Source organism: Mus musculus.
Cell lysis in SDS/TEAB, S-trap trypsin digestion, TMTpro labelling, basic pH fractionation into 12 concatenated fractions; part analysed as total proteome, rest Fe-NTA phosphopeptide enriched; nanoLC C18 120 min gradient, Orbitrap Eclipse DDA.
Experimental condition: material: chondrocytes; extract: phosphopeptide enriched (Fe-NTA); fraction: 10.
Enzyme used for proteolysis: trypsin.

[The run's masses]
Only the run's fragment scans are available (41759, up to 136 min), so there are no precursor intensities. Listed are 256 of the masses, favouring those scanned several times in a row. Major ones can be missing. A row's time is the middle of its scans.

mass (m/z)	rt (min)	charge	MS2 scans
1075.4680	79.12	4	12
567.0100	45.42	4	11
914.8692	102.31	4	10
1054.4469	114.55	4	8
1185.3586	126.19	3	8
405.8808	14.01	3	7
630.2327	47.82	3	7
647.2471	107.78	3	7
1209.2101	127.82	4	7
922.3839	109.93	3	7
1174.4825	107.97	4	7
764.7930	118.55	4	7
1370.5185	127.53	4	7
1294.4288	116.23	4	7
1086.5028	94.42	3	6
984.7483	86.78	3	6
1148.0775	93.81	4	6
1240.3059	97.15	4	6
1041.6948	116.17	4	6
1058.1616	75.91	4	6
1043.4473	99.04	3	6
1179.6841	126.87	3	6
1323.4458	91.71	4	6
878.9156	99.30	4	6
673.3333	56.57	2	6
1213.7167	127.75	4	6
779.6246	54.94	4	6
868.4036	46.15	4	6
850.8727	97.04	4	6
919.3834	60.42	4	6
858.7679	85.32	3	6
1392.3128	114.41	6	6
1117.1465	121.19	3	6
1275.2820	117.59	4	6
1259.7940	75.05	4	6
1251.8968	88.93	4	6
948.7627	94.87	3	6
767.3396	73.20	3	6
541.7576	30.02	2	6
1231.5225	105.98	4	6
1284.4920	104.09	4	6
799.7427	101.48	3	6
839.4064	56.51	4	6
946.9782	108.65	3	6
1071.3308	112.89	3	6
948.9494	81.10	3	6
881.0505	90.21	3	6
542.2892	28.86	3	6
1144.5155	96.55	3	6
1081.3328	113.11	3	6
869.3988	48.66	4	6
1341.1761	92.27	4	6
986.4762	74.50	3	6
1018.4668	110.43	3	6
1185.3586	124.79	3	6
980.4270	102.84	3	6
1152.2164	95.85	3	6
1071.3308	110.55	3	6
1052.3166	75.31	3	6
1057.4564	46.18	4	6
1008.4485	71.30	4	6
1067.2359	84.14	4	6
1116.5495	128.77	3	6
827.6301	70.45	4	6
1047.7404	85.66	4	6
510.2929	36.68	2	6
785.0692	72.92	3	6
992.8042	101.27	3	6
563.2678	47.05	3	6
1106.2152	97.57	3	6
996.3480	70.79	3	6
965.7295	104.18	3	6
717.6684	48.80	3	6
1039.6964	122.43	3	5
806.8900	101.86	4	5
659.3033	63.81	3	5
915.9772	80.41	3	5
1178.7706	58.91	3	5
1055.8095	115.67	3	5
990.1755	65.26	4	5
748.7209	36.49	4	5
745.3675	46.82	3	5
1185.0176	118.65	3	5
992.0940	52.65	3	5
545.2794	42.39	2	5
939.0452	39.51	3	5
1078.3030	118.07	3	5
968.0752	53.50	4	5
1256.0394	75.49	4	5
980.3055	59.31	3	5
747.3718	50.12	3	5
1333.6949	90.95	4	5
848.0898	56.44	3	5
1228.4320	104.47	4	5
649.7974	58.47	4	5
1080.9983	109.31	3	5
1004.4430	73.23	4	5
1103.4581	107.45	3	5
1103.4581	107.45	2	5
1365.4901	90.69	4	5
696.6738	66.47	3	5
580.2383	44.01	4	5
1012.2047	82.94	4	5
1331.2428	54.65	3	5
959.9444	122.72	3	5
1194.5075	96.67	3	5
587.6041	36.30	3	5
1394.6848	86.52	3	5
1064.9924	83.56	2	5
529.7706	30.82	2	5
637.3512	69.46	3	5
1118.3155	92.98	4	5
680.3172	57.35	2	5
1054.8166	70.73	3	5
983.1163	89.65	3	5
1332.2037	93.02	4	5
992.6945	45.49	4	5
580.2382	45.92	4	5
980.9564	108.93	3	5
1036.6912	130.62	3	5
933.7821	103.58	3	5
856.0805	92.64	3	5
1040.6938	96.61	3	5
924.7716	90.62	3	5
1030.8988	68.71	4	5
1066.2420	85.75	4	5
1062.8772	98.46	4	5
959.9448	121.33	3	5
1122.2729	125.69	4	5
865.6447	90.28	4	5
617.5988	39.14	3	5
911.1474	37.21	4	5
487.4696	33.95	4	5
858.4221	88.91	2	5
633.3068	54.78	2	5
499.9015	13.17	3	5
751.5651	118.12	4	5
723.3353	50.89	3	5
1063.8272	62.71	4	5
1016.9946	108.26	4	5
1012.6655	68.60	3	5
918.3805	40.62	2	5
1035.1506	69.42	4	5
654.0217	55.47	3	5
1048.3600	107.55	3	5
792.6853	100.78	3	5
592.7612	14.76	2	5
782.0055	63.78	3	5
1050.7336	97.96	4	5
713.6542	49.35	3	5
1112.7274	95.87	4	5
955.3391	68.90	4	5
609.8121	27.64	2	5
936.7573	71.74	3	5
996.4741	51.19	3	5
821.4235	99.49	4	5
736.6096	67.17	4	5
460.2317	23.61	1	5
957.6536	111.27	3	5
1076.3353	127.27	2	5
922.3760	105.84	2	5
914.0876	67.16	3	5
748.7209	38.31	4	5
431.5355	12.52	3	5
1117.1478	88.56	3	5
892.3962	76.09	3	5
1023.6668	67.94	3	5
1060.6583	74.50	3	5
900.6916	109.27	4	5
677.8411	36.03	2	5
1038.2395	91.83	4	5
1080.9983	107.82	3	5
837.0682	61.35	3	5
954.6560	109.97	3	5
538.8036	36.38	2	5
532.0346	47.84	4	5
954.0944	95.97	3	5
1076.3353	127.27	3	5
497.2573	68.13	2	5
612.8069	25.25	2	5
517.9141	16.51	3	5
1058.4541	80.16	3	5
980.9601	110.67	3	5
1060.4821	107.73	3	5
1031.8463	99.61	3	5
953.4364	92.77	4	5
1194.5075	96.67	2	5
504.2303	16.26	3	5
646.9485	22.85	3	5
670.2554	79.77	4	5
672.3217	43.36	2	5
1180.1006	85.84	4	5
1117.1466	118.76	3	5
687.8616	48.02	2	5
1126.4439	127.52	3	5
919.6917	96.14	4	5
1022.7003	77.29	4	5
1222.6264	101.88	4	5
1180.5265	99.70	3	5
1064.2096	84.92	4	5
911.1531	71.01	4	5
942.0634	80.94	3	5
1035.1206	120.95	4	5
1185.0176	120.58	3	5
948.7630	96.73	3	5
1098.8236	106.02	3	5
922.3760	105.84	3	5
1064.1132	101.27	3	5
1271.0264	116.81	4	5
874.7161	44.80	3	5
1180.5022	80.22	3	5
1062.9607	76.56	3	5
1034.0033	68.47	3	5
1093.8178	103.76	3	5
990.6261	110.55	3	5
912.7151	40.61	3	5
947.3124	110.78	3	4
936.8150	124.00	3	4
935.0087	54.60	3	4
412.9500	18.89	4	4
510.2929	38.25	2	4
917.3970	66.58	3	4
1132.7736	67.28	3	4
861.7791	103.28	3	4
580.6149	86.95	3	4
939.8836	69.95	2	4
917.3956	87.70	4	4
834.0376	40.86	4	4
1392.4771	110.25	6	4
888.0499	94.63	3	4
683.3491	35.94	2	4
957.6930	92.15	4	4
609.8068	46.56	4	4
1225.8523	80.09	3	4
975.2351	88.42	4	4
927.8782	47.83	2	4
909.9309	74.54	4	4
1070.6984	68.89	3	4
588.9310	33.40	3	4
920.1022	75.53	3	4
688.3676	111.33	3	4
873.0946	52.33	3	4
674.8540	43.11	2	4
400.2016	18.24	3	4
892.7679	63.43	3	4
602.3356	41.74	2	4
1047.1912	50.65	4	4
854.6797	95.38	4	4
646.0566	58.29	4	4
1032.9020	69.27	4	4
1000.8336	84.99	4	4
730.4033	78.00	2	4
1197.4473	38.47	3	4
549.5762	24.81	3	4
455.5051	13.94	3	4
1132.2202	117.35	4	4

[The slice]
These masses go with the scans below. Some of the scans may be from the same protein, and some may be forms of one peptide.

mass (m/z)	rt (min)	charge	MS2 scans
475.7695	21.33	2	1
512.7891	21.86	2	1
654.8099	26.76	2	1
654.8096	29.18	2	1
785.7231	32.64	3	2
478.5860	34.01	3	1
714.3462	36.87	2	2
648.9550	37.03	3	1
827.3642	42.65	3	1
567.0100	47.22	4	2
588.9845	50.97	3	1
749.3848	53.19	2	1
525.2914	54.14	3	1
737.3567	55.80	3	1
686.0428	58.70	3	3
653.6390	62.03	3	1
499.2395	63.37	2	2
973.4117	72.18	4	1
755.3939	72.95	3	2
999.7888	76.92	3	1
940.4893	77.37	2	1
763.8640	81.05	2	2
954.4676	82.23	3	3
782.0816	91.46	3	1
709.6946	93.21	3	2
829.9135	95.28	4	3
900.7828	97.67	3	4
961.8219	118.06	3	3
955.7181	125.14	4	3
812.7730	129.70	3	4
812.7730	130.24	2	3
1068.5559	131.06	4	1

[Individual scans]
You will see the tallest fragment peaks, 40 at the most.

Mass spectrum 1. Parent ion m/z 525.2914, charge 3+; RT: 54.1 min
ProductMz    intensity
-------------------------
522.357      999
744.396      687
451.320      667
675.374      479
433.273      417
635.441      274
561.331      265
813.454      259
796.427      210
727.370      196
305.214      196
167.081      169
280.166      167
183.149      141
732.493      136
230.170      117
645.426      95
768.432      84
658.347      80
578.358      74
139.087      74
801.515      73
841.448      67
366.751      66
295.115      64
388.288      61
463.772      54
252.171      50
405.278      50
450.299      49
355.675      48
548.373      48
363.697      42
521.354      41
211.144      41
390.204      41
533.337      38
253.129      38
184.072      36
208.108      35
Putative peptide: (tmtpro)-QQNS(ph)PLAK(tmtpro), 0.99
Source protein: Misshapen-like kinase 1 (Mink1, Q9JM52)
Ions assigned: 522.357 [y2], 744.396 [b4-98], 451.320 [y1], 675.374 [b3], 433.273 [b1], 635.441 [y3], 561.331 [b2], 305.214 [cleaved tag], 183.149 [int(PL-28)], 732.493 [y4], 658.347 [b3-17], 801.515 [y5-98], 841.448 [b5-98], 366.751 [y4^2], 405.278 [a1], 211.144 [int(PL)], 533.337 [a2]

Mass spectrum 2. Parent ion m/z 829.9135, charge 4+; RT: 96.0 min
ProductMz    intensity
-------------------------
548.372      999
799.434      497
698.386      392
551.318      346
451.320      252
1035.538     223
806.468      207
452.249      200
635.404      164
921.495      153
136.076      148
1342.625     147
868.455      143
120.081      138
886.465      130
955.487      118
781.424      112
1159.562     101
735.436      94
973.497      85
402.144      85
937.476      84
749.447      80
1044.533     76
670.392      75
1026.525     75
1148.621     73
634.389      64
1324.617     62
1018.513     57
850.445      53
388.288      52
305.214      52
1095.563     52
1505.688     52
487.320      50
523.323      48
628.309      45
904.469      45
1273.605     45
Putative peptide: no peptide assigned

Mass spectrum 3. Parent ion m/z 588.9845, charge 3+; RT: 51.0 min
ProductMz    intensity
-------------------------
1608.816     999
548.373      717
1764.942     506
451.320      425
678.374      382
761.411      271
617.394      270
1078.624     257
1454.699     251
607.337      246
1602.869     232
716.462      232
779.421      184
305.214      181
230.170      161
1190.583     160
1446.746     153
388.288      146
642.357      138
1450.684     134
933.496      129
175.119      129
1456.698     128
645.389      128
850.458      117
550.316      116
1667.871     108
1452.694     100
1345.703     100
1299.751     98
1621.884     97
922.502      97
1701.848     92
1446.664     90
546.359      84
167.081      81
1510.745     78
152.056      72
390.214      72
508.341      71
Putative peptide: (tmtpro)-SGTGATATVS(ph)PK(tmtpro), 0.99
Source protein: Actin-histidine N-methyltransferase (Setd3, Q91WC0)
Ions assigned: 548.373 [y2], 1764.942 [parent], 451.320 [y1], 678.374 [b5], 761.411 [b6-18], 617.394 [y3-98], 607.337 [b4], 716.462 [y4-98], 779.421 [b6], 305.214 [cleaved tag], 933.496 [b8-18], 850.458 [b7], 550.316 [b3]

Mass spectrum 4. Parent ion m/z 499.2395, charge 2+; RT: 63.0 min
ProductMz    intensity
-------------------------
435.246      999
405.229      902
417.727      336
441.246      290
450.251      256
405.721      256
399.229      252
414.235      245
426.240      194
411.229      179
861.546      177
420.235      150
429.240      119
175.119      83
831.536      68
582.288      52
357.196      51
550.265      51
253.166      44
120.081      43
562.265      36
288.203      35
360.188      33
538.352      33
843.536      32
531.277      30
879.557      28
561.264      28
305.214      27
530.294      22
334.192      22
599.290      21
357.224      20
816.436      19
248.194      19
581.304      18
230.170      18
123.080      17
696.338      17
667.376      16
Putative peptide: not identified

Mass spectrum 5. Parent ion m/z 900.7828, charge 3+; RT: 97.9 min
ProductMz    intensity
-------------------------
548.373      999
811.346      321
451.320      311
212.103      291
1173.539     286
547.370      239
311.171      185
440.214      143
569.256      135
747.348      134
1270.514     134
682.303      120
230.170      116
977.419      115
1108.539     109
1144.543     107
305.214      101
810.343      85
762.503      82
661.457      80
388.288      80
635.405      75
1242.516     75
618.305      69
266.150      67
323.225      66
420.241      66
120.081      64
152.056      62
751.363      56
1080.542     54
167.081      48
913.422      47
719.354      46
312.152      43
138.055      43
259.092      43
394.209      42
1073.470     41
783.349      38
Putative peptide: (tmtpro)-DM(ox)DEPS(ph)PVPNVEEVTLPK(tmtpro), 0.99
Source protein: SWI/SNF complex subunit SMARCC2 (Smarcc2, Q6PDG5)
Ions assigned: 548.373 [y2], 811.346 [b4], 451.320 [y1], 212.103 [int(PN)], 1173.539 [b8-98], 311.171 [int(VPN)], 440.214 [int(PNVE)], 569.256 [int(PNVEE)], 747.348 [b4-64], 682.303 [b3], 977.419 [b6-98], 305.214 [cleaved tag], 762.503 [y4], 661.457 [y3], 618.305 [b3-64], 420.241 [b1], 259.092 [int(EE)], 783.349 [a4]

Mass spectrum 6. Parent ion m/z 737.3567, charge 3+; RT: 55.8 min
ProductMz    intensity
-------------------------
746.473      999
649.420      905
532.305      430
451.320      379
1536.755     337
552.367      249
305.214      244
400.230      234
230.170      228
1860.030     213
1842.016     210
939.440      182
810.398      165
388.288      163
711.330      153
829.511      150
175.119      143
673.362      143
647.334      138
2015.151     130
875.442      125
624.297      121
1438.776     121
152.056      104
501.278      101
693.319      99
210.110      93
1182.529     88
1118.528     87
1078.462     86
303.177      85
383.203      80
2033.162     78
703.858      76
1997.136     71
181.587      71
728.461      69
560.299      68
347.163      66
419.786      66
Putative peptide: (tmtpro)-GM(ox)DSVEAGDTT(ph)PPTK(tmtpro), 0.95; (tmtpro)-GM(ox)DSVEAGDT(ph)TPPTK(tmtpro), 0.05
The peaks do not settle the modification site.
Source protein: Phosphatase and actin regulator 4 (Phactr4, Q501J7)
Ions assigned for the leading candidate: 746.473 [y4], 649.420 [y3], 451.320 [y1], 552.367 [y2], 305.214 [cleaved tag], 939.440 [b6], 810.398 [b5], 711.330 [b4], 829.511 [y5-98], 647.334 [b4-64], 875.442 [b6-64], 624.297 [b3], 693.319 [b4-18], 1182.529 [b9], 1118.528 [b9-64], 728.461 [y4-18], 560.299 [b3-64]

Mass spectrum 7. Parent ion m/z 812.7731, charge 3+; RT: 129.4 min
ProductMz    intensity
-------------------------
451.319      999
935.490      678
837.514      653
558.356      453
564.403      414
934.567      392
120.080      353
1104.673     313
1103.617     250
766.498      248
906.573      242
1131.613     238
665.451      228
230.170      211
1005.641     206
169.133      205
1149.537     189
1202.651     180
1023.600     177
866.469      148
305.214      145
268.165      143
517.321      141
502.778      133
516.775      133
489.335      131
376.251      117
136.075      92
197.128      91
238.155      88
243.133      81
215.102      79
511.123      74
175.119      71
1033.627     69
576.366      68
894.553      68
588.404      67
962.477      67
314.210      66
Putative peptide: (tmtpro)-ALS(ph)PLS(ph)PVAIEQTTLK(tmtpro), 0.99
Source protein: Zinc finger protein 521 (Znf521, Q6KAS7)
Ions assigned: 451.319 [y1], 935.490 [b6-98], 558.356 [b3-98], 564.403 [y2], 766.498 [y4], 1131.613 [b8-98], 665.451 [y3], 169.133 [int(PV-28)], 1202.651 [b9-98], 1023.600 [y6], 866.469 [b5], 305.214 [cleaved tag], 268.165 [int(PVA)], 489.335 [b2], 376.251 [b1], 197.128 [int(PV)], 243.133 [int(IE)], 894.553 [y5]

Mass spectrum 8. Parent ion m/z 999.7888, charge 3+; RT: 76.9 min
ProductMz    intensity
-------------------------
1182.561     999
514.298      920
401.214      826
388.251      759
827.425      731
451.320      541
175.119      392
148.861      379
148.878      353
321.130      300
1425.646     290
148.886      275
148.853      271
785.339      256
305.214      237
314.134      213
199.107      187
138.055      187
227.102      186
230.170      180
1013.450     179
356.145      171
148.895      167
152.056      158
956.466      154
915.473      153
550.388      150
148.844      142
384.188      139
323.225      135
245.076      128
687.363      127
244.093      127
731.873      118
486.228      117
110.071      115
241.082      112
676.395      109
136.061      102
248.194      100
Putative peptide: (tmtpro)-T(ph)PSDLDSTGNSLNEPEEPTDIPER, 0.90
Source protein: Rho GTPase-activating protein 7 (Dlc1, Q9R0Z9)
Ions assigned: 1182.561 [y10], 514.298 [y4], 401.214 [y3], 827.425 [y7], 175.119 [y1], 1425.646 [y12], 785.339 [b4], 305.214 [cleaved tag], 314.134 [int(PTD)], 199.107 [int(PT)], 227.102 [int(EP)], 1013.450 [b6], 356.145 [int(EPE)], 956.466 [y8], 915.473 [b6-98], 384.188 [y3-17], 687.363 [b4-98], 244.093 [int(NE)], 486.228 [b1]

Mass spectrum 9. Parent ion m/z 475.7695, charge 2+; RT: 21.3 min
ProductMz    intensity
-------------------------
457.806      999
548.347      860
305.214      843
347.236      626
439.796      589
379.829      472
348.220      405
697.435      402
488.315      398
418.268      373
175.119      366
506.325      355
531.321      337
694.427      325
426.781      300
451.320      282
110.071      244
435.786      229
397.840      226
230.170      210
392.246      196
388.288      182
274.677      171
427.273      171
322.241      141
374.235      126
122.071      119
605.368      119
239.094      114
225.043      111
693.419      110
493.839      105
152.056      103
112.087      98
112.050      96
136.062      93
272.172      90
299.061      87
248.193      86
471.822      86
Putative peptide: unassigned

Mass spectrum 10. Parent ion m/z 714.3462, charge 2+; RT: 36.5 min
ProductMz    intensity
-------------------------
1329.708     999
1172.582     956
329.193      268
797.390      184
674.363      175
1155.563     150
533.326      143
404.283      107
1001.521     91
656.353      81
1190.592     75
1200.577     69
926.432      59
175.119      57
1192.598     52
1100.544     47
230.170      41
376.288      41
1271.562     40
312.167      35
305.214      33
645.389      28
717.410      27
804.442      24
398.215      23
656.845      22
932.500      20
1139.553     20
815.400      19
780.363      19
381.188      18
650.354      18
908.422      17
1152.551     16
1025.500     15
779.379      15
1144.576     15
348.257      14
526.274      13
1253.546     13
Putative peptide: (tmtpro)-VEPSSQS(ph)PGR, 0.99
Source protein: ELKS/Rab6-interacting/CAST family member 1 (Erc1, Q99MI1)
Ions assigned: 329.193 [y3], 797.390 [y8-98], 533.326 [b2], 404.283 [b1], 1001.521 [b7-98], 926.432 [y9-98], 175.119 [y1], 376.288 [a1], 312.167 [y3-17], 305.214 [cleaved tag], 717.410 [b4], 804.442 [b5], 398.215 [y4-98], 932.500 [b6], 526.274 [y5-98]

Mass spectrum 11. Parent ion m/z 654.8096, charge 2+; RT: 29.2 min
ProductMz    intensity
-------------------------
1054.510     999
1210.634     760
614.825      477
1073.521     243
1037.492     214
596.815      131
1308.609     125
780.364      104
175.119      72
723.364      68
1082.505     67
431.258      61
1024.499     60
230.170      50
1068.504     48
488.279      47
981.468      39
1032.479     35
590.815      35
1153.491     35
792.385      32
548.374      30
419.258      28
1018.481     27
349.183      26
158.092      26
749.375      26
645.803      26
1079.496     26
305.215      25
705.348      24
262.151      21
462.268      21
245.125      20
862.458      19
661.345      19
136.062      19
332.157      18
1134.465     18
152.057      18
Putative peptide: (tmtpro)-NS(ph)SSSLSSR, 0.90
Source protein: Rho GTPase-activating protein 7 (Dlc1, Q9R0Z9)
Ions assigned: 1308.609 [parent], 175.119 [y1], 723.364 [y7], 488.279 [b2-98], 792.385 [y8-98], 419.258 [b1], 349.183 [y3], 158.092 [y1-17], 749.375 [b5-98], 645.803 [parent-18^2], 305.215 [cleaved tag], 705.348 [y7-18], 262.151 [y2], 462.268 [y4], 245.125 [y2-17], 862.458 [b6-98], 332.157 [y3-17]

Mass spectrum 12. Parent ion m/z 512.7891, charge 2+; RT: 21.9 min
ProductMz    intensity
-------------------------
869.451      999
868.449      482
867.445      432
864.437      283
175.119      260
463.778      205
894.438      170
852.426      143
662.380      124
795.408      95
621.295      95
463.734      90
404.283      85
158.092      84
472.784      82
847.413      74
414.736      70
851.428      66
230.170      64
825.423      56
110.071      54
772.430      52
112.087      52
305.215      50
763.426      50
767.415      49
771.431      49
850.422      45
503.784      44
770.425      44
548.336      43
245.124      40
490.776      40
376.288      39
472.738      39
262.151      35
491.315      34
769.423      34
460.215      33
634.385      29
Putative peptide: (tmtpro)-VSGNTSR, 0.99
Source protein: Heterogeneous nuclear ribonucleoproteins C1/C2 (Hnrnpc, Q9Z204)
Ions assigned: 175.119 [y1], 662.380 [b4], 621.295 [y6], 404.283 [b1], 158.092 [y1-17], 112.087 [imm R-17], 305.215 [cleaved tag], 763.426 [b5], 503.784 [parent-18^2], 548.336 [b3], 245.124 [y2-17], 376.288 [a1], 262.151 [y2], 491.315 [b2], 460.215 [y4-17], 634.385 [a4]

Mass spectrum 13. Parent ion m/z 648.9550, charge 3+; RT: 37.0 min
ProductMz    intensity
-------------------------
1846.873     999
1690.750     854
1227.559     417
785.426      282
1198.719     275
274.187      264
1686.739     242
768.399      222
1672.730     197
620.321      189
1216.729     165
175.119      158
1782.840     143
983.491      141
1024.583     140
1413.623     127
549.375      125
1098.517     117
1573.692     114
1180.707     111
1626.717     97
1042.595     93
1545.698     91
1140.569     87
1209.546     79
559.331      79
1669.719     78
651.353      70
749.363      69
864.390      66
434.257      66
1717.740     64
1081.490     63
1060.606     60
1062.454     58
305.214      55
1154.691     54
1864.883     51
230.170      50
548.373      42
Putative peptide: (tmtpro)-EADEDS(ph)EPEREVR, 0.99
Source protein: Ubiquitin carboxyl-terminal hydrolase 39 (Usp39, Q3TIX9)
Ions assigned: 1227.559 [y10-98], 785.426 [y6], 274.187 [y2], 768.399 [y6-17], 620.321 [b3], 175.119 [y1], 983.491 [y8-98], 1413.623 [y12-98], 1098.517 [y9-98], 1573.692 [b11-98], 559.331 [y4], 749.363 [b4], 864.390 [b5], 434.257 [b1], 1062.454 [b7-98], 305.214 [cleaved tag]

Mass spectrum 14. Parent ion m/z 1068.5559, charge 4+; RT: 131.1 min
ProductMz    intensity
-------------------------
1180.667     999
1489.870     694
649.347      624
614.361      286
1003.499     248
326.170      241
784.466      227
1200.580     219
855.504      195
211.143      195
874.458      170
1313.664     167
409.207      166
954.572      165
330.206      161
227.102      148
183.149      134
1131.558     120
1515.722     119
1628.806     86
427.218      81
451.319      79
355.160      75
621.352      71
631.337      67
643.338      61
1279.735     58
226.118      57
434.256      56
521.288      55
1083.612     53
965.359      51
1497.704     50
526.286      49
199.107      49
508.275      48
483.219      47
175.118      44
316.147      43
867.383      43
Putative peptide: (tmtpro)-ESQPQEQS(ph)ISDILTTSQPLDTVPLVPEVAGLPAALSR, 0.50; (tmtpro)-ESQPQEQSIS(ph)DILTTSQPLDTVPLVPEVAGLPAALSR, 0.25; (tmtpro)-ESQPQEQSISDILTTS(ph)QPLDTVPLVPEVAGLPAALSR, 0.05; (tmtpro)-ESQPQEQSISDILT(ph)TSQPLDTVPLVPEVAGLPAALSR, 0.05
The peaks do not settle the modification site.
Source protein: Next to BRCA1 gene 1 protein (Nbr1, P97432)
Ions assigned for the leading candidate: 1180.667 [y12], 1489.870 [y15], 649.347 [b3], 614.361 [y6], 1003.499 [b6], 326.170 [int(PLD)], 784.466 [y8], 1200.580 [b8-98], 855.504 [y9], 211.143 [int(PL)], 874.458 [b5], 1313.664 [b9-98], 954.572 [y10], 227.102 [int(PE)], 183.149 [int(PL-28)], 1131.558 [b7], 1515.722 [b11-98], 1628.806 [b12-98], 427.218 [int(PLDT)], 355.160 [int(PQE)], 621.352 [a3], 631.337 [b3-18], 1279.735 [y13], 226.118 [int(QP)], 434.256 [b1], 521.288 [b2], 1083.612 [y11], 526.286 [int(PLDTV)], 199.107 [int(PE-28)], 483.219 [int(QPQE)], 175.118 [y1]

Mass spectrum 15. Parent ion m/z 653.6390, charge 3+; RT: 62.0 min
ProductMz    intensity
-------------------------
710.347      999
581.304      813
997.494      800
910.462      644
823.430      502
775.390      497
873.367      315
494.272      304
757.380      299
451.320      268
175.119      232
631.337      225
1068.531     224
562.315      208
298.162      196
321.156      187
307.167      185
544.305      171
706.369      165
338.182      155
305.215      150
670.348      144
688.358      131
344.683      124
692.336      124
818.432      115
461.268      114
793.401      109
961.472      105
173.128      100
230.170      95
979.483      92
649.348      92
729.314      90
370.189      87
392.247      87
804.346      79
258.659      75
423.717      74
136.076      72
Putative peptide: (tmtpro)-SS(ph)TSGSASSLESGVYR, 0.80; (tmtpro)-SST(ph)SGSASSLESGVYR, 0.10; (tmtpro)-SSTS(ph)GSASSLESGVYR, 0.05
The peaks do not settle the modification site.
Source protein: G2 and S phase-expressed protein 1 (Gtse1, Q8R080)
Ions assigned for the leading candidate: 710.347 [y6], 581.304 [y5], 997.494 [y9], 910.462 [y8], 823.430 [y7], 873.367 [b6-18], 494.272 [y4], 175.119 [y1], 1068.531 [y10], 562.315 [b3-98], 321.156 [y2-17], 706.369 [b5-98], 338.182 [y2], 305.215 [cleaved tag], 692.336 [y6-18], 461.268 [b2-98], 793.401 [b6-98], 979.483 [y9-18], 649.348 [b4-98], 729.314 [b4-18], 392.247 [b1], 804.346 [b5], 136.076 [imm Y]

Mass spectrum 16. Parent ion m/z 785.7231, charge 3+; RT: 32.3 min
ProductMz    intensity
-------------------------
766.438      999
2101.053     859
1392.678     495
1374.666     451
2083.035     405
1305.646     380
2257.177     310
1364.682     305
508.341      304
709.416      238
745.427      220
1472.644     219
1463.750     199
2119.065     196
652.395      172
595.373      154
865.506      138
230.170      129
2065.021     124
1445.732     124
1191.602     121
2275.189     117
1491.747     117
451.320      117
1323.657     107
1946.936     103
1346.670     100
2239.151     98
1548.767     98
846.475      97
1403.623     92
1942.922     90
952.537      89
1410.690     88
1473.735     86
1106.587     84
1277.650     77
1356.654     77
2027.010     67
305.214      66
Putative peptide: (tmtpro)-RTNSTGGSS(ph)GNSVGGGSGK(tmtpro), 0.35; (tmtpro)-RTNSTGGS(ph)SGNSVGGGSGK(tmtpro), 0.30; (tmtpro)-RTNS(ph)TGGSSGNSVGGGSGK(tmtpro), 0.15; (tmtpro)-RTNST(ph)GGSSGNSVGGGSGK(tmtpro), 0.10
The peaks do not settle the modification site.
Source protein: ELKS/Rab6-interacting/CAST family member 1 (Erc1, Q99MI1)
Ions assigned for the leading candidate: 766.438 [y6], 1392.678 [b12-98], 1305.646 [b11-98], 508.341 [y2], 709.416 [y5], 745.427 [b4-18], 1472.644 [b12-18], 652.395 [y4], 595.373 [y3], 865.506 [y7], 1191.602 [b10-98], 1491.747 [b13-98], 451.320 [y1], 1548.767 [b14-98], 846.475 [b5-18], 1403.623 [b11], 952.537 [y8], 305.214 [cleaved tag]

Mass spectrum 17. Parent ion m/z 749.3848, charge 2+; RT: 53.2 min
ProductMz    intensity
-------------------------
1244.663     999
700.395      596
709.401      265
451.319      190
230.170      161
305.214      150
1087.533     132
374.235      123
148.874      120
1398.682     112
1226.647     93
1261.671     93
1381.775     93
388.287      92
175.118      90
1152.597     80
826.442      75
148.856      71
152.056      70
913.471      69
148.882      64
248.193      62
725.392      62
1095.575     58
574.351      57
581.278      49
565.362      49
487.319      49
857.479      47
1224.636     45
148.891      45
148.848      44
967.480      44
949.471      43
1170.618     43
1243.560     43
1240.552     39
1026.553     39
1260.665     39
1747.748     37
Putative peptide: (tmtpro)-S(ph)LSTC(cam)NK(tmtpro), 0.99
Source protein: Rho GTPase-activating protein 7 (Dlc1, Q9R0Z9)
Ions assigned: 700.395 [parent-98^2], 451.319 [y1], 305.214 [cleaved tag], 826.442 [y4], 913.471 [y5], 725.392 [y3], 574.351 [b3-98], 565.362 [y2], 487.319 [b2-98], 949.471 [b6-98], 1026.553 [y6]

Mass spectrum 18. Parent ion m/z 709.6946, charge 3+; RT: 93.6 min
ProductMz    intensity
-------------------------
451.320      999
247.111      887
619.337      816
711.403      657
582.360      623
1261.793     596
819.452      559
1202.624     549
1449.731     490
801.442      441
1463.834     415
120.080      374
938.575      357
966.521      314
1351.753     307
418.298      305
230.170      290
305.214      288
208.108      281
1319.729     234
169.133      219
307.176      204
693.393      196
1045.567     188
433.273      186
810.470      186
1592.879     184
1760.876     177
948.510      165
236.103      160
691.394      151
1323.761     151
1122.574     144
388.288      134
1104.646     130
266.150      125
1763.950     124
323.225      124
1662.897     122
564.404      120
Putative peptide: (tmtpro)-QADLSFSS(ph)PVEMK(tmtpro), 0.80; (tmtpro)-QADLSFS(ph)SPVEMK(tmtpro), 0.20
The peaks do not settle the modification site.
Source protein: Heterogeneous nuclear ribonucleoproteins C1/C2 (Hnrnpc, Q9Z204)
Ions assigned for the leading candidate: 451.320 [y1], 619.337 [b3], 711.403 [y3], 582.360 [y2], 819.452 [b5], 801.442 [b5-18], 120.080 [imm F], 966.521 [b6], 305.214 [cleaved tag], 693.393 [y3-18], 433.273 [b1], 810.470 [y4], 948.510 [b6-18], 1122.574 [b8-98]

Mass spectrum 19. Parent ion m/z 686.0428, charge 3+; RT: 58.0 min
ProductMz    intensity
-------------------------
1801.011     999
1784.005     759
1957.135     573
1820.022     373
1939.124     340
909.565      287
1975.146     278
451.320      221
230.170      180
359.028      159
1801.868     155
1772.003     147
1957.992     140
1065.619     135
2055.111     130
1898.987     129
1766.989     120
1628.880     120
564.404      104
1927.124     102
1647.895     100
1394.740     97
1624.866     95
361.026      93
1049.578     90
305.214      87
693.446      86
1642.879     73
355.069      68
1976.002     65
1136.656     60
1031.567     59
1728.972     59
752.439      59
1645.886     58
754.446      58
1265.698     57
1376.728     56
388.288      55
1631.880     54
Putative peptide: (tmtpro)-K(tmtpro)GDSS(ph)AEELK(tmtpro), 0.60; (tmtpro)-K(tmtpro)GDS(ph)SAEELK(tmtpro), 0.40
The peaks do not settle the modification site.
Source protein: Large ribosomal subunit protein eL13 (Rpl13, P47963)
Ions assigned for the leading candidate: 909.565 [b3], 451.320 [y1], 1065.619 [b5-98], 564.404 [y2], 1394.740 [b8-98], 1049.578 [y7-98], 305.214 [cleaved tag], 693.446 [y3], 1136.656 [b6-98], 1265.698 [b7-98]

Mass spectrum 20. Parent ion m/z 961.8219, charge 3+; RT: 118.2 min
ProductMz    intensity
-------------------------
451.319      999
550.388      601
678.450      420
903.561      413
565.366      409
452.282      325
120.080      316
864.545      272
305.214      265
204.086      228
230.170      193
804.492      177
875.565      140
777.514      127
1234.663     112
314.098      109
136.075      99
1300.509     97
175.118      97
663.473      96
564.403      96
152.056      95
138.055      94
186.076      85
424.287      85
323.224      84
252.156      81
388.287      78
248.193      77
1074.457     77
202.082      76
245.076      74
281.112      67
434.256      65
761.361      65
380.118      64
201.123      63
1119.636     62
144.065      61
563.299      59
Putative peptide: (tmtpro)-FIIGS(ph)VSEDNSEDEISNLVK(tmtpro), 0.90; (tmtpro)-FIIGSVS(ph)EDNSEDEISNLVK(tmtpro), 0.05
The peaks do not settle the modification site.
Source protein: Acetyl-CoA carboxylase 1 (Acaca, Q5SWU9)
Ions assigned for the leading candidate: 451.319 [y1], 550.388 [y2], 678.450 [b3], 903.561 [b6-98], 565.366 [b2], 452.282 [b1], 120.080 [imm F], 864.545 [y5], 305.214 [cleaved tag], 804.492 [b5-98], 777.514 [y4], 1234.663 [b9-98], 663.473 [y3], 424.287 [a1], 202.082 [int(NS)], 245.076 [int(ED)], 201.123 [int(IS)], 1119.636 [b8-98]

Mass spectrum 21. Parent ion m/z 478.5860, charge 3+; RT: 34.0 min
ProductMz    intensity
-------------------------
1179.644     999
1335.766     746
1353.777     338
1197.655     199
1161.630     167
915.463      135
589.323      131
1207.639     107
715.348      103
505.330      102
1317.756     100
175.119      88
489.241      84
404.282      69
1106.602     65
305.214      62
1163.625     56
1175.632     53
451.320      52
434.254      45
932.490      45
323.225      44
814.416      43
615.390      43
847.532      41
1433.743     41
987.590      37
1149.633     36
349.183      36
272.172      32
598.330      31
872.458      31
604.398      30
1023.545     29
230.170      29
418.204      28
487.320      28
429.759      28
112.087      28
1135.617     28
Putative peptide: (tmtpro)-VTVSRAS(ph)SSR, 0.80; anything else, 0.20
Source protein: Lamin-B1 (Lmnb1, P14733), if the peptide is right
Ions assigned: 505.330 [b2], 175.119 [y1], 489.241 [y5-98], 404.282 [b1], 305.214 [cleaved tag], 932.490 [y9-98], 847.532 [b5], 1433.743 [parent], 987.590 [b7-98], 349.183 [y3], 604.398 [b3], 418.204 [y4-98], 487.320 [b2-18], 112.087 [imm R-17]

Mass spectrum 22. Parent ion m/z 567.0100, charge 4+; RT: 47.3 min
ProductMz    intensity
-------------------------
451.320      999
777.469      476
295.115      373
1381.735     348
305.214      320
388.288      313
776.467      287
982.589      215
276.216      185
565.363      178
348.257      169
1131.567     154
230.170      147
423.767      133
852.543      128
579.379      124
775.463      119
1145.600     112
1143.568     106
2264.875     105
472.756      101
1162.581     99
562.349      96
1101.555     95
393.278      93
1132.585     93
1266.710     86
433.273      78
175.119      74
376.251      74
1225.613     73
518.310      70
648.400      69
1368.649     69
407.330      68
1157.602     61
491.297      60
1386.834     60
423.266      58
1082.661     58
Putative peptide: unidentified

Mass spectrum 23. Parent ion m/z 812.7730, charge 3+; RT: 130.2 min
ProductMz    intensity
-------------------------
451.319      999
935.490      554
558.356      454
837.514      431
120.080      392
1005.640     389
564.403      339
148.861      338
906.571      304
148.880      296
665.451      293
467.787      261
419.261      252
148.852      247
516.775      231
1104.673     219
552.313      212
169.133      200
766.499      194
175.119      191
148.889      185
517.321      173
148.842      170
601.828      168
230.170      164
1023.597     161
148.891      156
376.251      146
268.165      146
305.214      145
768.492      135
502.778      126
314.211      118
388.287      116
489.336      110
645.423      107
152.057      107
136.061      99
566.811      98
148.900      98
Same precursor as scan 7. The peaks in common include scan 7's b1, b2, y1, y2, y3, y4 and y6.
Putative peptide: (tmtpro)-ALS(ph)PLS(ph)PVAIEQTTLK(tmtpro), 0.99
Source protein: Zinc finger protein 521 (Znf521, Q6KAS7)
Ions assigned: 451.319 [y1], 935.490 [b6-98], 558.356 [b3-98], 564.403 [y2], 665.451 [y3], 766.499 [y4], 1023.597 [y6], 376.251 [b1], 268.165 [int(PVA)], 305.214 [cleaved tag], 768.492 [b5-98], 489.336 [b2]

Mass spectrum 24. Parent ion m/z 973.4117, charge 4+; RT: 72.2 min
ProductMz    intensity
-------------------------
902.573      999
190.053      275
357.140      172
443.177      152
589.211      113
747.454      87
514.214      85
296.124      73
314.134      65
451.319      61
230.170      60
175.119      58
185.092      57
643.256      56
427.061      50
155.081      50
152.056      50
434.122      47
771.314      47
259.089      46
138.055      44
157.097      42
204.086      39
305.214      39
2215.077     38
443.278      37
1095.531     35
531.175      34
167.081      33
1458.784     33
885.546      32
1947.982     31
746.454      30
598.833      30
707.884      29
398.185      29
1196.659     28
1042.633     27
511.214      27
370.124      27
Putative peptide: (ac)-M(ox)EDPSEEAEQPSGDPGMGMDSVEAGDTT(ph)PPTK(tmtpro)R, 0.30; (ac)-M(ox)EDPSEEAEQPSGDPGMGMDS(ph)VEAGDTTPPTK(tmtpro)R, 0.10; (ac)-M(ox)EDPSEEAEQPSGDPGMGMDSVEAGDT(ph)TPPTK(tmtpro)R, 0.10; (ac)-M(ox)EDPS(ph)EEAEQPSGDPGMGMDSVEAGDTTPPTK(tmtpro)R, 0.05; anything else, 0.45
The peaks do not settle the modification site.
Source protein: Phosphatase and actin regulator 4 (Phactr4, Q501J7), if the peptide is right
Ions assigned for the leading candidate: 902.573 [y5], 190.053 [b1], 357.140 [int(PSGD)], 443.177 [int(PSEE)], 589.211 [int(PGMGMD)], 514.214 [int(PSEEA)], 296.124 [int(PSE-18)], 314.134 [int(PSE)], 175.119 [y1], 185.092 [int(PS)], 643.256 [int(PSEEAE)], 155.081 [int(PG)], 434.122 [b3], 157.097 [int(PS-28)], 305.214 [cleaved tag], 443.278 [y5-17^2], 531.175 [b4], 167.081 [int(PS-18)], 1458.784 [y11-98], 885.546 [y5-17], 1947.982 [y16-98], 511.214 [int(PSGDPG)], 370.124 [b3-64]

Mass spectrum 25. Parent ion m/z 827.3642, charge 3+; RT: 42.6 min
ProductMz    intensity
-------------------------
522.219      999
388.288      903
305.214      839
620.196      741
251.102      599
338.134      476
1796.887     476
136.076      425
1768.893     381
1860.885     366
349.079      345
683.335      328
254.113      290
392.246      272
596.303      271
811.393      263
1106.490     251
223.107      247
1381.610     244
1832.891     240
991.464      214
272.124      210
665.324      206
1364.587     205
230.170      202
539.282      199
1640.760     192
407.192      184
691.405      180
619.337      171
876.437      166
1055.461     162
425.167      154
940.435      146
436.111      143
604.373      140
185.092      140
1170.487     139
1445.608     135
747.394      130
Putative peptide: (tmtpro)-SM(ox)GSQEDDSGNK(tmtpro)PSS(ph)YS, 0.45; (tmtpro)-SM(ox)GSQEDDSGNK(tmtpro)PSSYS(ph), 0.45; (tmtpro)-SM(ox)GSQEDDSGNK(tmtpro)PS(ph)SYS, 0.10
The peaks do not settle the modification site.
Source protein: COP9 signalosome complex subunit 3 (Cops3, O88543)
Ions assigned for the leading candidate: 522.219 [y5-98], 305.214 [cleaved tag], 620.196 [y5], 251.102 [y2-18], 338.134 [y3-98], 1796.887 [b12-64], 136.076 [imm Y], 1860.885 [b12], 683.335 [b4], 392.246 [b1], 596.303 [b3], 811.393 [b5], 1106.490 [b15^2], 1832.891 [a12], 991.464 [b7-64], 665.324 [b4-18], 1364.587 [b11-64], 539.282 [b2], 691.405 [int(SGNK(tmtpro))], 619.337 [b4-64], 876.437 [b6-64], 1055.461 [b7], 425.167 [y4-98], 940.435 [b6], 436.111 [y3], 604.373 [int(GNK(tmtpro))], 185.092 [int(PS)], 1170.487 [b8], 747.394 [b5-64]

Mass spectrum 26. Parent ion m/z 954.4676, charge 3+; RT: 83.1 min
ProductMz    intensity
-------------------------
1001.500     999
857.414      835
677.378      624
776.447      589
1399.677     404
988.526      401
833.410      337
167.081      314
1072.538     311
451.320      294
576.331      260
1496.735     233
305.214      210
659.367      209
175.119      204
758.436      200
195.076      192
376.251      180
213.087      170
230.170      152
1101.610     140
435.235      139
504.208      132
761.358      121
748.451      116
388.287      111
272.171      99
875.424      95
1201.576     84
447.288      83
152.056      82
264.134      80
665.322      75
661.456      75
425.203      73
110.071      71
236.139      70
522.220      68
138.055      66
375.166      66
Putative peptide: (tmtpro)-AAETVPDLPS(ph)PPTEAPAPASNTSTR, 0.99
Source protein: TOM1-like protein 2 (Tom1l2, Q5SRX1)
Ions assigned: 1001.500 [y10], 677.378 [b4], 776.447 [b5], 1399.677 [y14], 988.526 [b7], 833.410 [y8], 1072.538 [y11], 576.331 [b3], 1496.735 [y15], 305.214 [cleaved tag], 659.367 [b4-18], 175.119 [y1], 758.436 [b5-18], 376.251 [b1], 213.087 [int(PD)], 1101.610 [b8], 748.451 [a5], 1201.576 [y12], 447.288 [b2], 665.322 [y6], 425.203 [int(PPTE)]

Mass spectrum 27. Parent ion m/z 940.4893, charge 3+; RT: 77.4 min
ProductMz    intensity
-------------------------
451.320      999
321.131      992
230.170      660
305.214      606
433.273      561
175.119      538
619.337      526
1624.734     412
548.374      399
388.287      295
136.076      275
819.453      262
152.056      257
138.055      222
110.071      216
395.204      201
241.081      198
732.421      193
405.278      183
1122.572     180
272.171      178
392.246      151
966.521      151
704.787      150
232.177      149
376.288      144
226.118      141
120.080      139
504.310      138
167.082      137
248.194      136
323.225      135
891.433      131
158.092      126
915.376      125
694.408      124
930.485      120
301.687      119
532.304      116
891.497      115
Putative peptide: (tmtpro)-QADLSFSS(ph)PVEM(ox)K(tmtpro)NEK(tmtpro) isolated at M+1, 0.75; (tmtpro)-QADLSFS(ph)SPVEM(ox)K(tmtpro)NEK(tmtpro) isolated at M+1, 0.20
The peaks do not settle the modification site.
Source protein: Heterogeneous nuclear ribonucleoproteins C1/C2 (Hnrnpc, Q9Z204)
Ions assigned for the leading candidate: 451.320 [y1], 305.214 [cleaved tag], 433.273 [b1], 619.337 [b3], 819.453 [b5], 732.421 [b4], 405.278 [a1], 1122.572 [b8-98], 966.521 [b6], 120.080 [imm F], 504.310 [b2], 694.408 [y3]

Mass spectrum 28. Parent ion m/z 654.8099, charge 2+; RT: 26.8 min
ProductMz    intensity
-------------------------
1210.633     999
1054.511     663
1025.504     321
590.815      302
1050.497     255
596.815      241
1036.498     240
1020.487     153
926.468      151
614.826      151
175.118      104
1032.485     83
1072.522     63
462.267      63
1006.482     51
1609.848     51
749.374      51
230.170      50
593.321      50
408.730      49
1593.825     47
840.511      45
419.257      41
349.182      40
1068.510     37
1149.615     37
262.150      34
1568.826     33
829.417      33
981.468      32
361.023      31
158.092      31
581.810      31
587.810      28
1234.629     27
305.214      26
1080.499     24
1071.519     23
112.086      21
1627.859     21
Putative peptide: (tmtpro)-NSSSS(ph)LSSR, 0.50; (tmtpro)-NSSS(ph)SLSSR, 0.35; anything else, 0.15
The peaks do not settle the modification site.
Source protein: Rho GTPase-activating protein 7 (Dlc1, Q9R0Z9)
Ions assigned for the leading candidate: 175.118 [y1], 462.267 [y4], 749.374 [b5-98], 593.321 [b3], 419.257 [b1], 349.182 [y3], 262.150 [y2], 158.092 [y1-17], 305.214 [cleaved tag], 112.086 [imm R-17]

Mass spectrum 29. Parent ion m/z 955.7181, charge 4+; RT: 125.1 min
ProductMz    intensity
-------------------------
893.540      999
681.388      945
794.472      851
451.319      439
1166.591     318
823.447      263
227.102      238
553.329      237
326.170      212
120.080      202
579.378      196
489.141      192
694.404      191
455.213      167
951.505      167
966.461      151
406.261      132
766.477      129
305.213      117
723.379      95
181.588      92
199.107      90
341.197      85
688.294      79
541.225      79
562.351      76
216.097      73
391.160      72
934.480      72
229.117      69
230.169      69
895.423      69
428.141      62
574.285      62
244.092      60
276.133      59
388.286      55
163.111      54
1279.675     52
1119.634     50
Putative peptide: (tmtpro)-TFQIVPEVEFS(ph)SSSDLFQDISQQEDQK(tmtpro), 0.30; (tmtpro)-TFQIVPEVEFSS(ph)SSDLFQDISQQEDQK(tmtpro), 0.25; (tmtpro)-TFQIVPEVEFSSS(ph)SDLFQDISQQEDQK(tmtpro), 0.25; (tmtpro)-TFQIVPEVEFSSSS(ph)DLFQDISQQEDQK(tmtpro), 0.20
The peaks do not settle the modification site.
Source protein: Phosphatase and actin regulator 4 (Phactr4, Q501J7)
Ions assigned for the leading candidate: 893.540 [b5], 681.388 [b3], 794.472 [b4], 451.319 [y1], 1166.591 [y7], 823.447 [y4], 227.102 [int(PE)], 553.329 [b2], 326.170 [int(VPE)], 120.080 [imm F], 579.378 [y2], 489.141 [int(FS(ph)SS)], 694.404 [y3], 455.213 [int(PEVE)], 951.505 [y5], 406.261 [b1], 766.477 [a4], 305.213 [cleaved tag], 199.107 [int(PE-28)], 562.351 [y2-17], 216.097 [int(SQ)], 391.160 [int(FQD)], 934.480 [y5-17], 229.117 [int(EV)], 244.092 [int(QD)], 276.133 [int(FQ)], 1279.675 [y8], 1119.634 [b7]

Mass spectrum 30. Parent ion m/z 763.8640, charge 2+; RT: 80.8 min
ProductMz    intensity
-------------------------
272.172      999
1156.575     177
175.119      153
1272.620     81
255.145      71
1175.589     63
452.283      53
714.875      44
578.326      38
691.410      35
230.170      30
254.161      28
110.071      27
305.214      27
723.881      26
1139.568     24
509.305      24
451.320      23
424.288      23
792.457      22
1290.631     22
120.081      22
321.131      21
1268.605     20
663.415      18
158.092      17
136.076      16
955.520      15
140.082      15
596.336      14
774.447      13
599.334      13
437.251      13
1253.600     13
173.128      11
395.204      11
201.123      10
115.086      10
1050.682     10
Putative peptide: (tmtpro)-FGSLT(ph)YSDPR, 0.55; (tmtpro)-FGS(ph)LTYSDPR, 0.30; (tmtpro)-FGSLTYS(ph)DPR, 0.10
The peaks do not settle the modification site.
Source protein: GATOR2 complex protein WDR59 (Wdr59, Q8C0M0)
Ions assigned for the leading candidate: 272.172 [y2], 175.119 [y1], 255.145 [y2-17], 452.283 [b1], 714.875 [parent-98^2], 578.326 [b3-18], 691.410 [b4-18], 254.161 [y2-18], 305.214 [cleaved tag], 509.305 [b2], 424.288 [a1], 792.457 [b5-98], 120.081 [imm F], 158.092 [y1-17], 136.076 [imm Y], 955.520 [b6-98], 596.336 [b3], 173.128 [int(SL-28)], 201.123 [int(SL)]

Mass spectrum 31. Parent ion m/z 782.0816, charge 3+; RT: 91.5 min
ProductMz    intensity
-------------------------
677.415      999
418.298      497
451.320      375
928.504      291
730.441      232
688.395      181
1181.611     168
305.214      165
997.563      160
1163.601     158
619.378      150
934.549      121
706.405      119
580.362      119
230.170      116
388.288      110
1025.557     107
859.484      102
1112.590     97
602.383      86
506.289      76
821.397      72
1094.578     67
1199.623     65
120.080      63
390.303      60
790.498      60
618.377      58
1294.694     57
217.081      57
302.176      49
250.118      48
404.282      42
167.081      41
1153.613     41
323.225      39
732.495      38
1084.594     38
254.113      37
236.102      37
Putative peptide: (tmtpro)-LPSQES(ph)PSSLGSLPEK(tmtpro), 0.95
Source protein: Regulator of G-protein signaling 3 (Rgs3, Q9DC04)
Ions assigned: 677.415 [y3], 418.298 [b1], 451.320 [y1], 928.504 [b6-98], 730.441 [b4], 305.214 [cleaved tag], 934.549 [y6], 580.362 [y2], 1025.557 [b7-98], 859.484 [b5], 1112.590 [b8-98], 602.383 [b3], 1199.623 [b9-98], 390.303 [a1], 790.498 [y4]

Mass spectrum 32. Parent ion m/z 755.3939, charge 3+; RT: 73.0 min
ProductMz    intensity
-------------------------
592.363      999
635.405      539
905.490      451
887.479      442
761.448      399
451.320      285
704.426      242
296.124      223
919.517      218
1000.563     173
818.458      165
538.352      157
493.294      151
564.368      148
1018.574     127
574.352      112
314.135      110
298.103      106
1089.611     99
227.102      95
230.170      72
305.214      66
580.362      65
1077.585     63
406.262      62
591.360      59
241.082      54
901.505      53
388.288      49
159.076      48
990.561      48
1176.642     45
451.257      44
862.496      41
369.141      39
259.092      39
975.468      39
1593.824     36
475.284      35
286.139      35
Putative peptide: (tmtpro)-TSVPESIASAGTGS(ph)PSK(tmtpro), 0.99
Source protein: LIM and calponin homology domains-containing protein 1 (Limch1, Q3UH68)
Ions assigned: 592.363 [b3], 635.405 [y3], 905.490 [b6], 887.479 [b6-18], 761.448 [y5-98], 451.320 [y1], 704.426 [y4-98], 296.124 [int(PES-18)], 919.517 [y7-98], 1000.563 [b7-18], 818.458 [b5], 538.352 [y2], 493.294 [b2], 564.368 [a3], 1018.574 [b7], 574.352 [b3-18], 314.135 [int(PES)], 1089.611 [b8], 227.102 [int(PE)], 305.214 [cleaved tag], 1077.585 [y9-98], 406.262 [b1], 159.076 [int(AS)], 990.561 [y8-98], 1176.642 [b9], 862.496 [y6-98], 475.284 [b2-18]

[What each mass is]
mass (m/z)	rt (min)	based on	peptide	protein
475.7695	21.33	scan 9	unassigned	-
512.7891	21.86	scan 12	(tmtpro)-VSGNTSR	Hnrnpc
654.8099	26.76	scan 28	(tmtpro)-NSSSS(ph)LSSR (site uncertain)	Dlc1
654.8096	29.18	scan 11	(tmtpro)-NS(ph)SSSLSSR	Dlc1
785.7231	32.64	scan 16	(tmtpro)-RTNSTGGSS(ph)GNSVGGGSGK(tmtpro) (site uncertain)	Erc1
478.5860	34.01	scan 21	(tmtpro)-VTVSRAS(ph)SSR (uncertain)	Lmnb1, if the peptide is right
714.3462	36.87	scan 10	(tmtpro)-VEPSSQS(ph)PGR	Erc1
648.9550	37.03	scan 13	(tmtpro)-EADEDS(ph)EPEREVR	Usp39
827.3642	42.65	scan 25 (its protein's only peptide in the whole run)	(tmtpro)-SM(ox)GSQEDDSGNK(tmtpro)PSS(ph)YS (site uncertain)	Cops3 (rests on one peptide)
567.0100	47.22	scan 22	unassigned	-
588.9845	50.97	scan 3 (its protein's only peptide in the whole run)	(tmtpro)-SGTGATATVS(ph)PK(tmtpro)	Setd3 (rests on one peptide)
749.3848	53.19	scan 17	(tmtpro)-S(ph)LSTC(cam)NK(tmtpro)	Dlc1
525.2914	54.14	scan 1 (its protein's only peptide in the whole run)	(tmtpro)-QQNS(ph)PLAK(tmtpro)	Mink1 (rests on one peptide)
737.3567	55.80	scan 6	(tmtpro)-GM(ox)DSVEAGDTT(ph)PPTK(tmtpro) (site uncertain)	Phactr4
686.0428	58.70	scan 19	(tmtpro)-K(tmtpro)GDSS(ph)AEELK(tmtpro) (site uncertain)	Rpl13
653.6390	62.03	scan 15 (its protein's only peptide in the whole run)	(tmtpro)-SS(ph)TSGSASSLESGVYR (site uncertain)	Gtse1 (rests on one peptide)
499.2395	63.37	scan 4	unassigned	-
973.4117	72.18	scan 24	(ac)-M(ox)EDPSEEAEQPSGDPGMGMDSVEAGDTT(ph)PPTK(tmtpro)R (only a guess)	Phactr4, if the peptide is right
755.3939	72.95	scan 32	(tmtpro)-TSVPESIASAGTGS(ph)PSK(tmtpro)	Limch1
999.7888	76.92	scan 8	(tmtpro)-T(ph)PSDLDSTGNSLNEPEEPTDIPER	Dlc1
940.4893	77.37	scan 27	(tmtpro)-QADLSFSS(ph)PVEM(ox)K(tmtpro)NEK(tmtpro) isolated at M+1 (site uncertain)	Hnrnpc
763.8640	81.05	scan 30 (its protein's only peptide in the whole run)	(tmtpro)-FGSLT(ph)YSDPR (site uncertain)	Wdr59 (rests on one peptide)
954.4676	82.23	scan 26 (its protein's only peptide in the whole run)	(tmtpro)-AAETVPDLPS(ph)PPTEAPAPASNTSTR	Tom1l2 (rests on one peptide)
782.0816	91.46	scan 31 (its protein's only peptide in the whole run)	(tmtpro)-LPSQES(ph)PSSLGSLPEK(tmtpro)	Rgs3 (rests on one peptide)
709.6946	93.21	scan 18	(tmtpro)-QADLSFSS(ph)PVEMK(tmtpro) (site uncertain)	Hnrnpc
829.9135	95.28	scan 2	unassigned	-
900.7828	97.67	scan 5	(tmtpro)-DM(ox)DEPS(ph)PVPNVEEVTLPK(tmtpro)	Smarcc2
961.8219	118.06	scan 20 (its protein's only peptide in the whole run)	(tmtpro)-FIIGS(ph)VSEDNSEDEISNLVK(tmtpro) (site uncertain)	Acaca (rests on one peptide)
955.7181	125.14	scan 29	(tmtpro)-TFQIVPEVEFS(ph)SSSDLFQDISQQEDQK(tmtpro) (site uncertain)	Phactr4
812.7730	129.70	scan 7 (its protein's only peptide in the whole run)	(tmtpro)-ALS(ph)PLS(ph)PVAIEQTTLK(tmtpro)	Znf521 (rests on one peptide)
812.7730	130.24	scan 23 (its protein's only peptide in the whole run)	(tmtpro)-ALS(ph)PLS(ph)PVAIEQTTLK(tmtpro)	Znf521 (rests on one peptide)
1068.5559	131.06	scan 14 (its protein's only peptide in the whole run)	(tmtpro)-ESQPQEQS(ph)ISDILTTSQPLDTVPLVPEVAGLPAALSR (site uncertain)	Nbr1 (rests on one peptide)

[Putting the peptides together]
- Scans 6 and 29: 2 peptides of Phosphatase and actin regulator 4 (Phactr4, Q501J7). These scans cover residues 18-32 and 358-384 of its 694 residues. Scan 24 may belong here too.
- Scans 8, 11, 17 and 28: 3 peptides of Rho GTPase-activating protein 7 (Dlc1, Q9R0Z9). These scans cover residues 329-335, 431-439 and 524-547 of its 1092 residues.
- Scans 10 and 16: 2 peptides of ELKS/Rab6-interacting/CAST family member 1 (Erc1, Q99MI1). These scans cover residues 11-20 and 34-52 of its 1120 residues.
- Scans 12, 18 and 27: 3 peptides of Heterogeneous nuclear ribonucleoproteins C1/C2 (Hnrnpc, Q9Z204). These scans cover residues 161-167 and 225-240 of its 313 residues.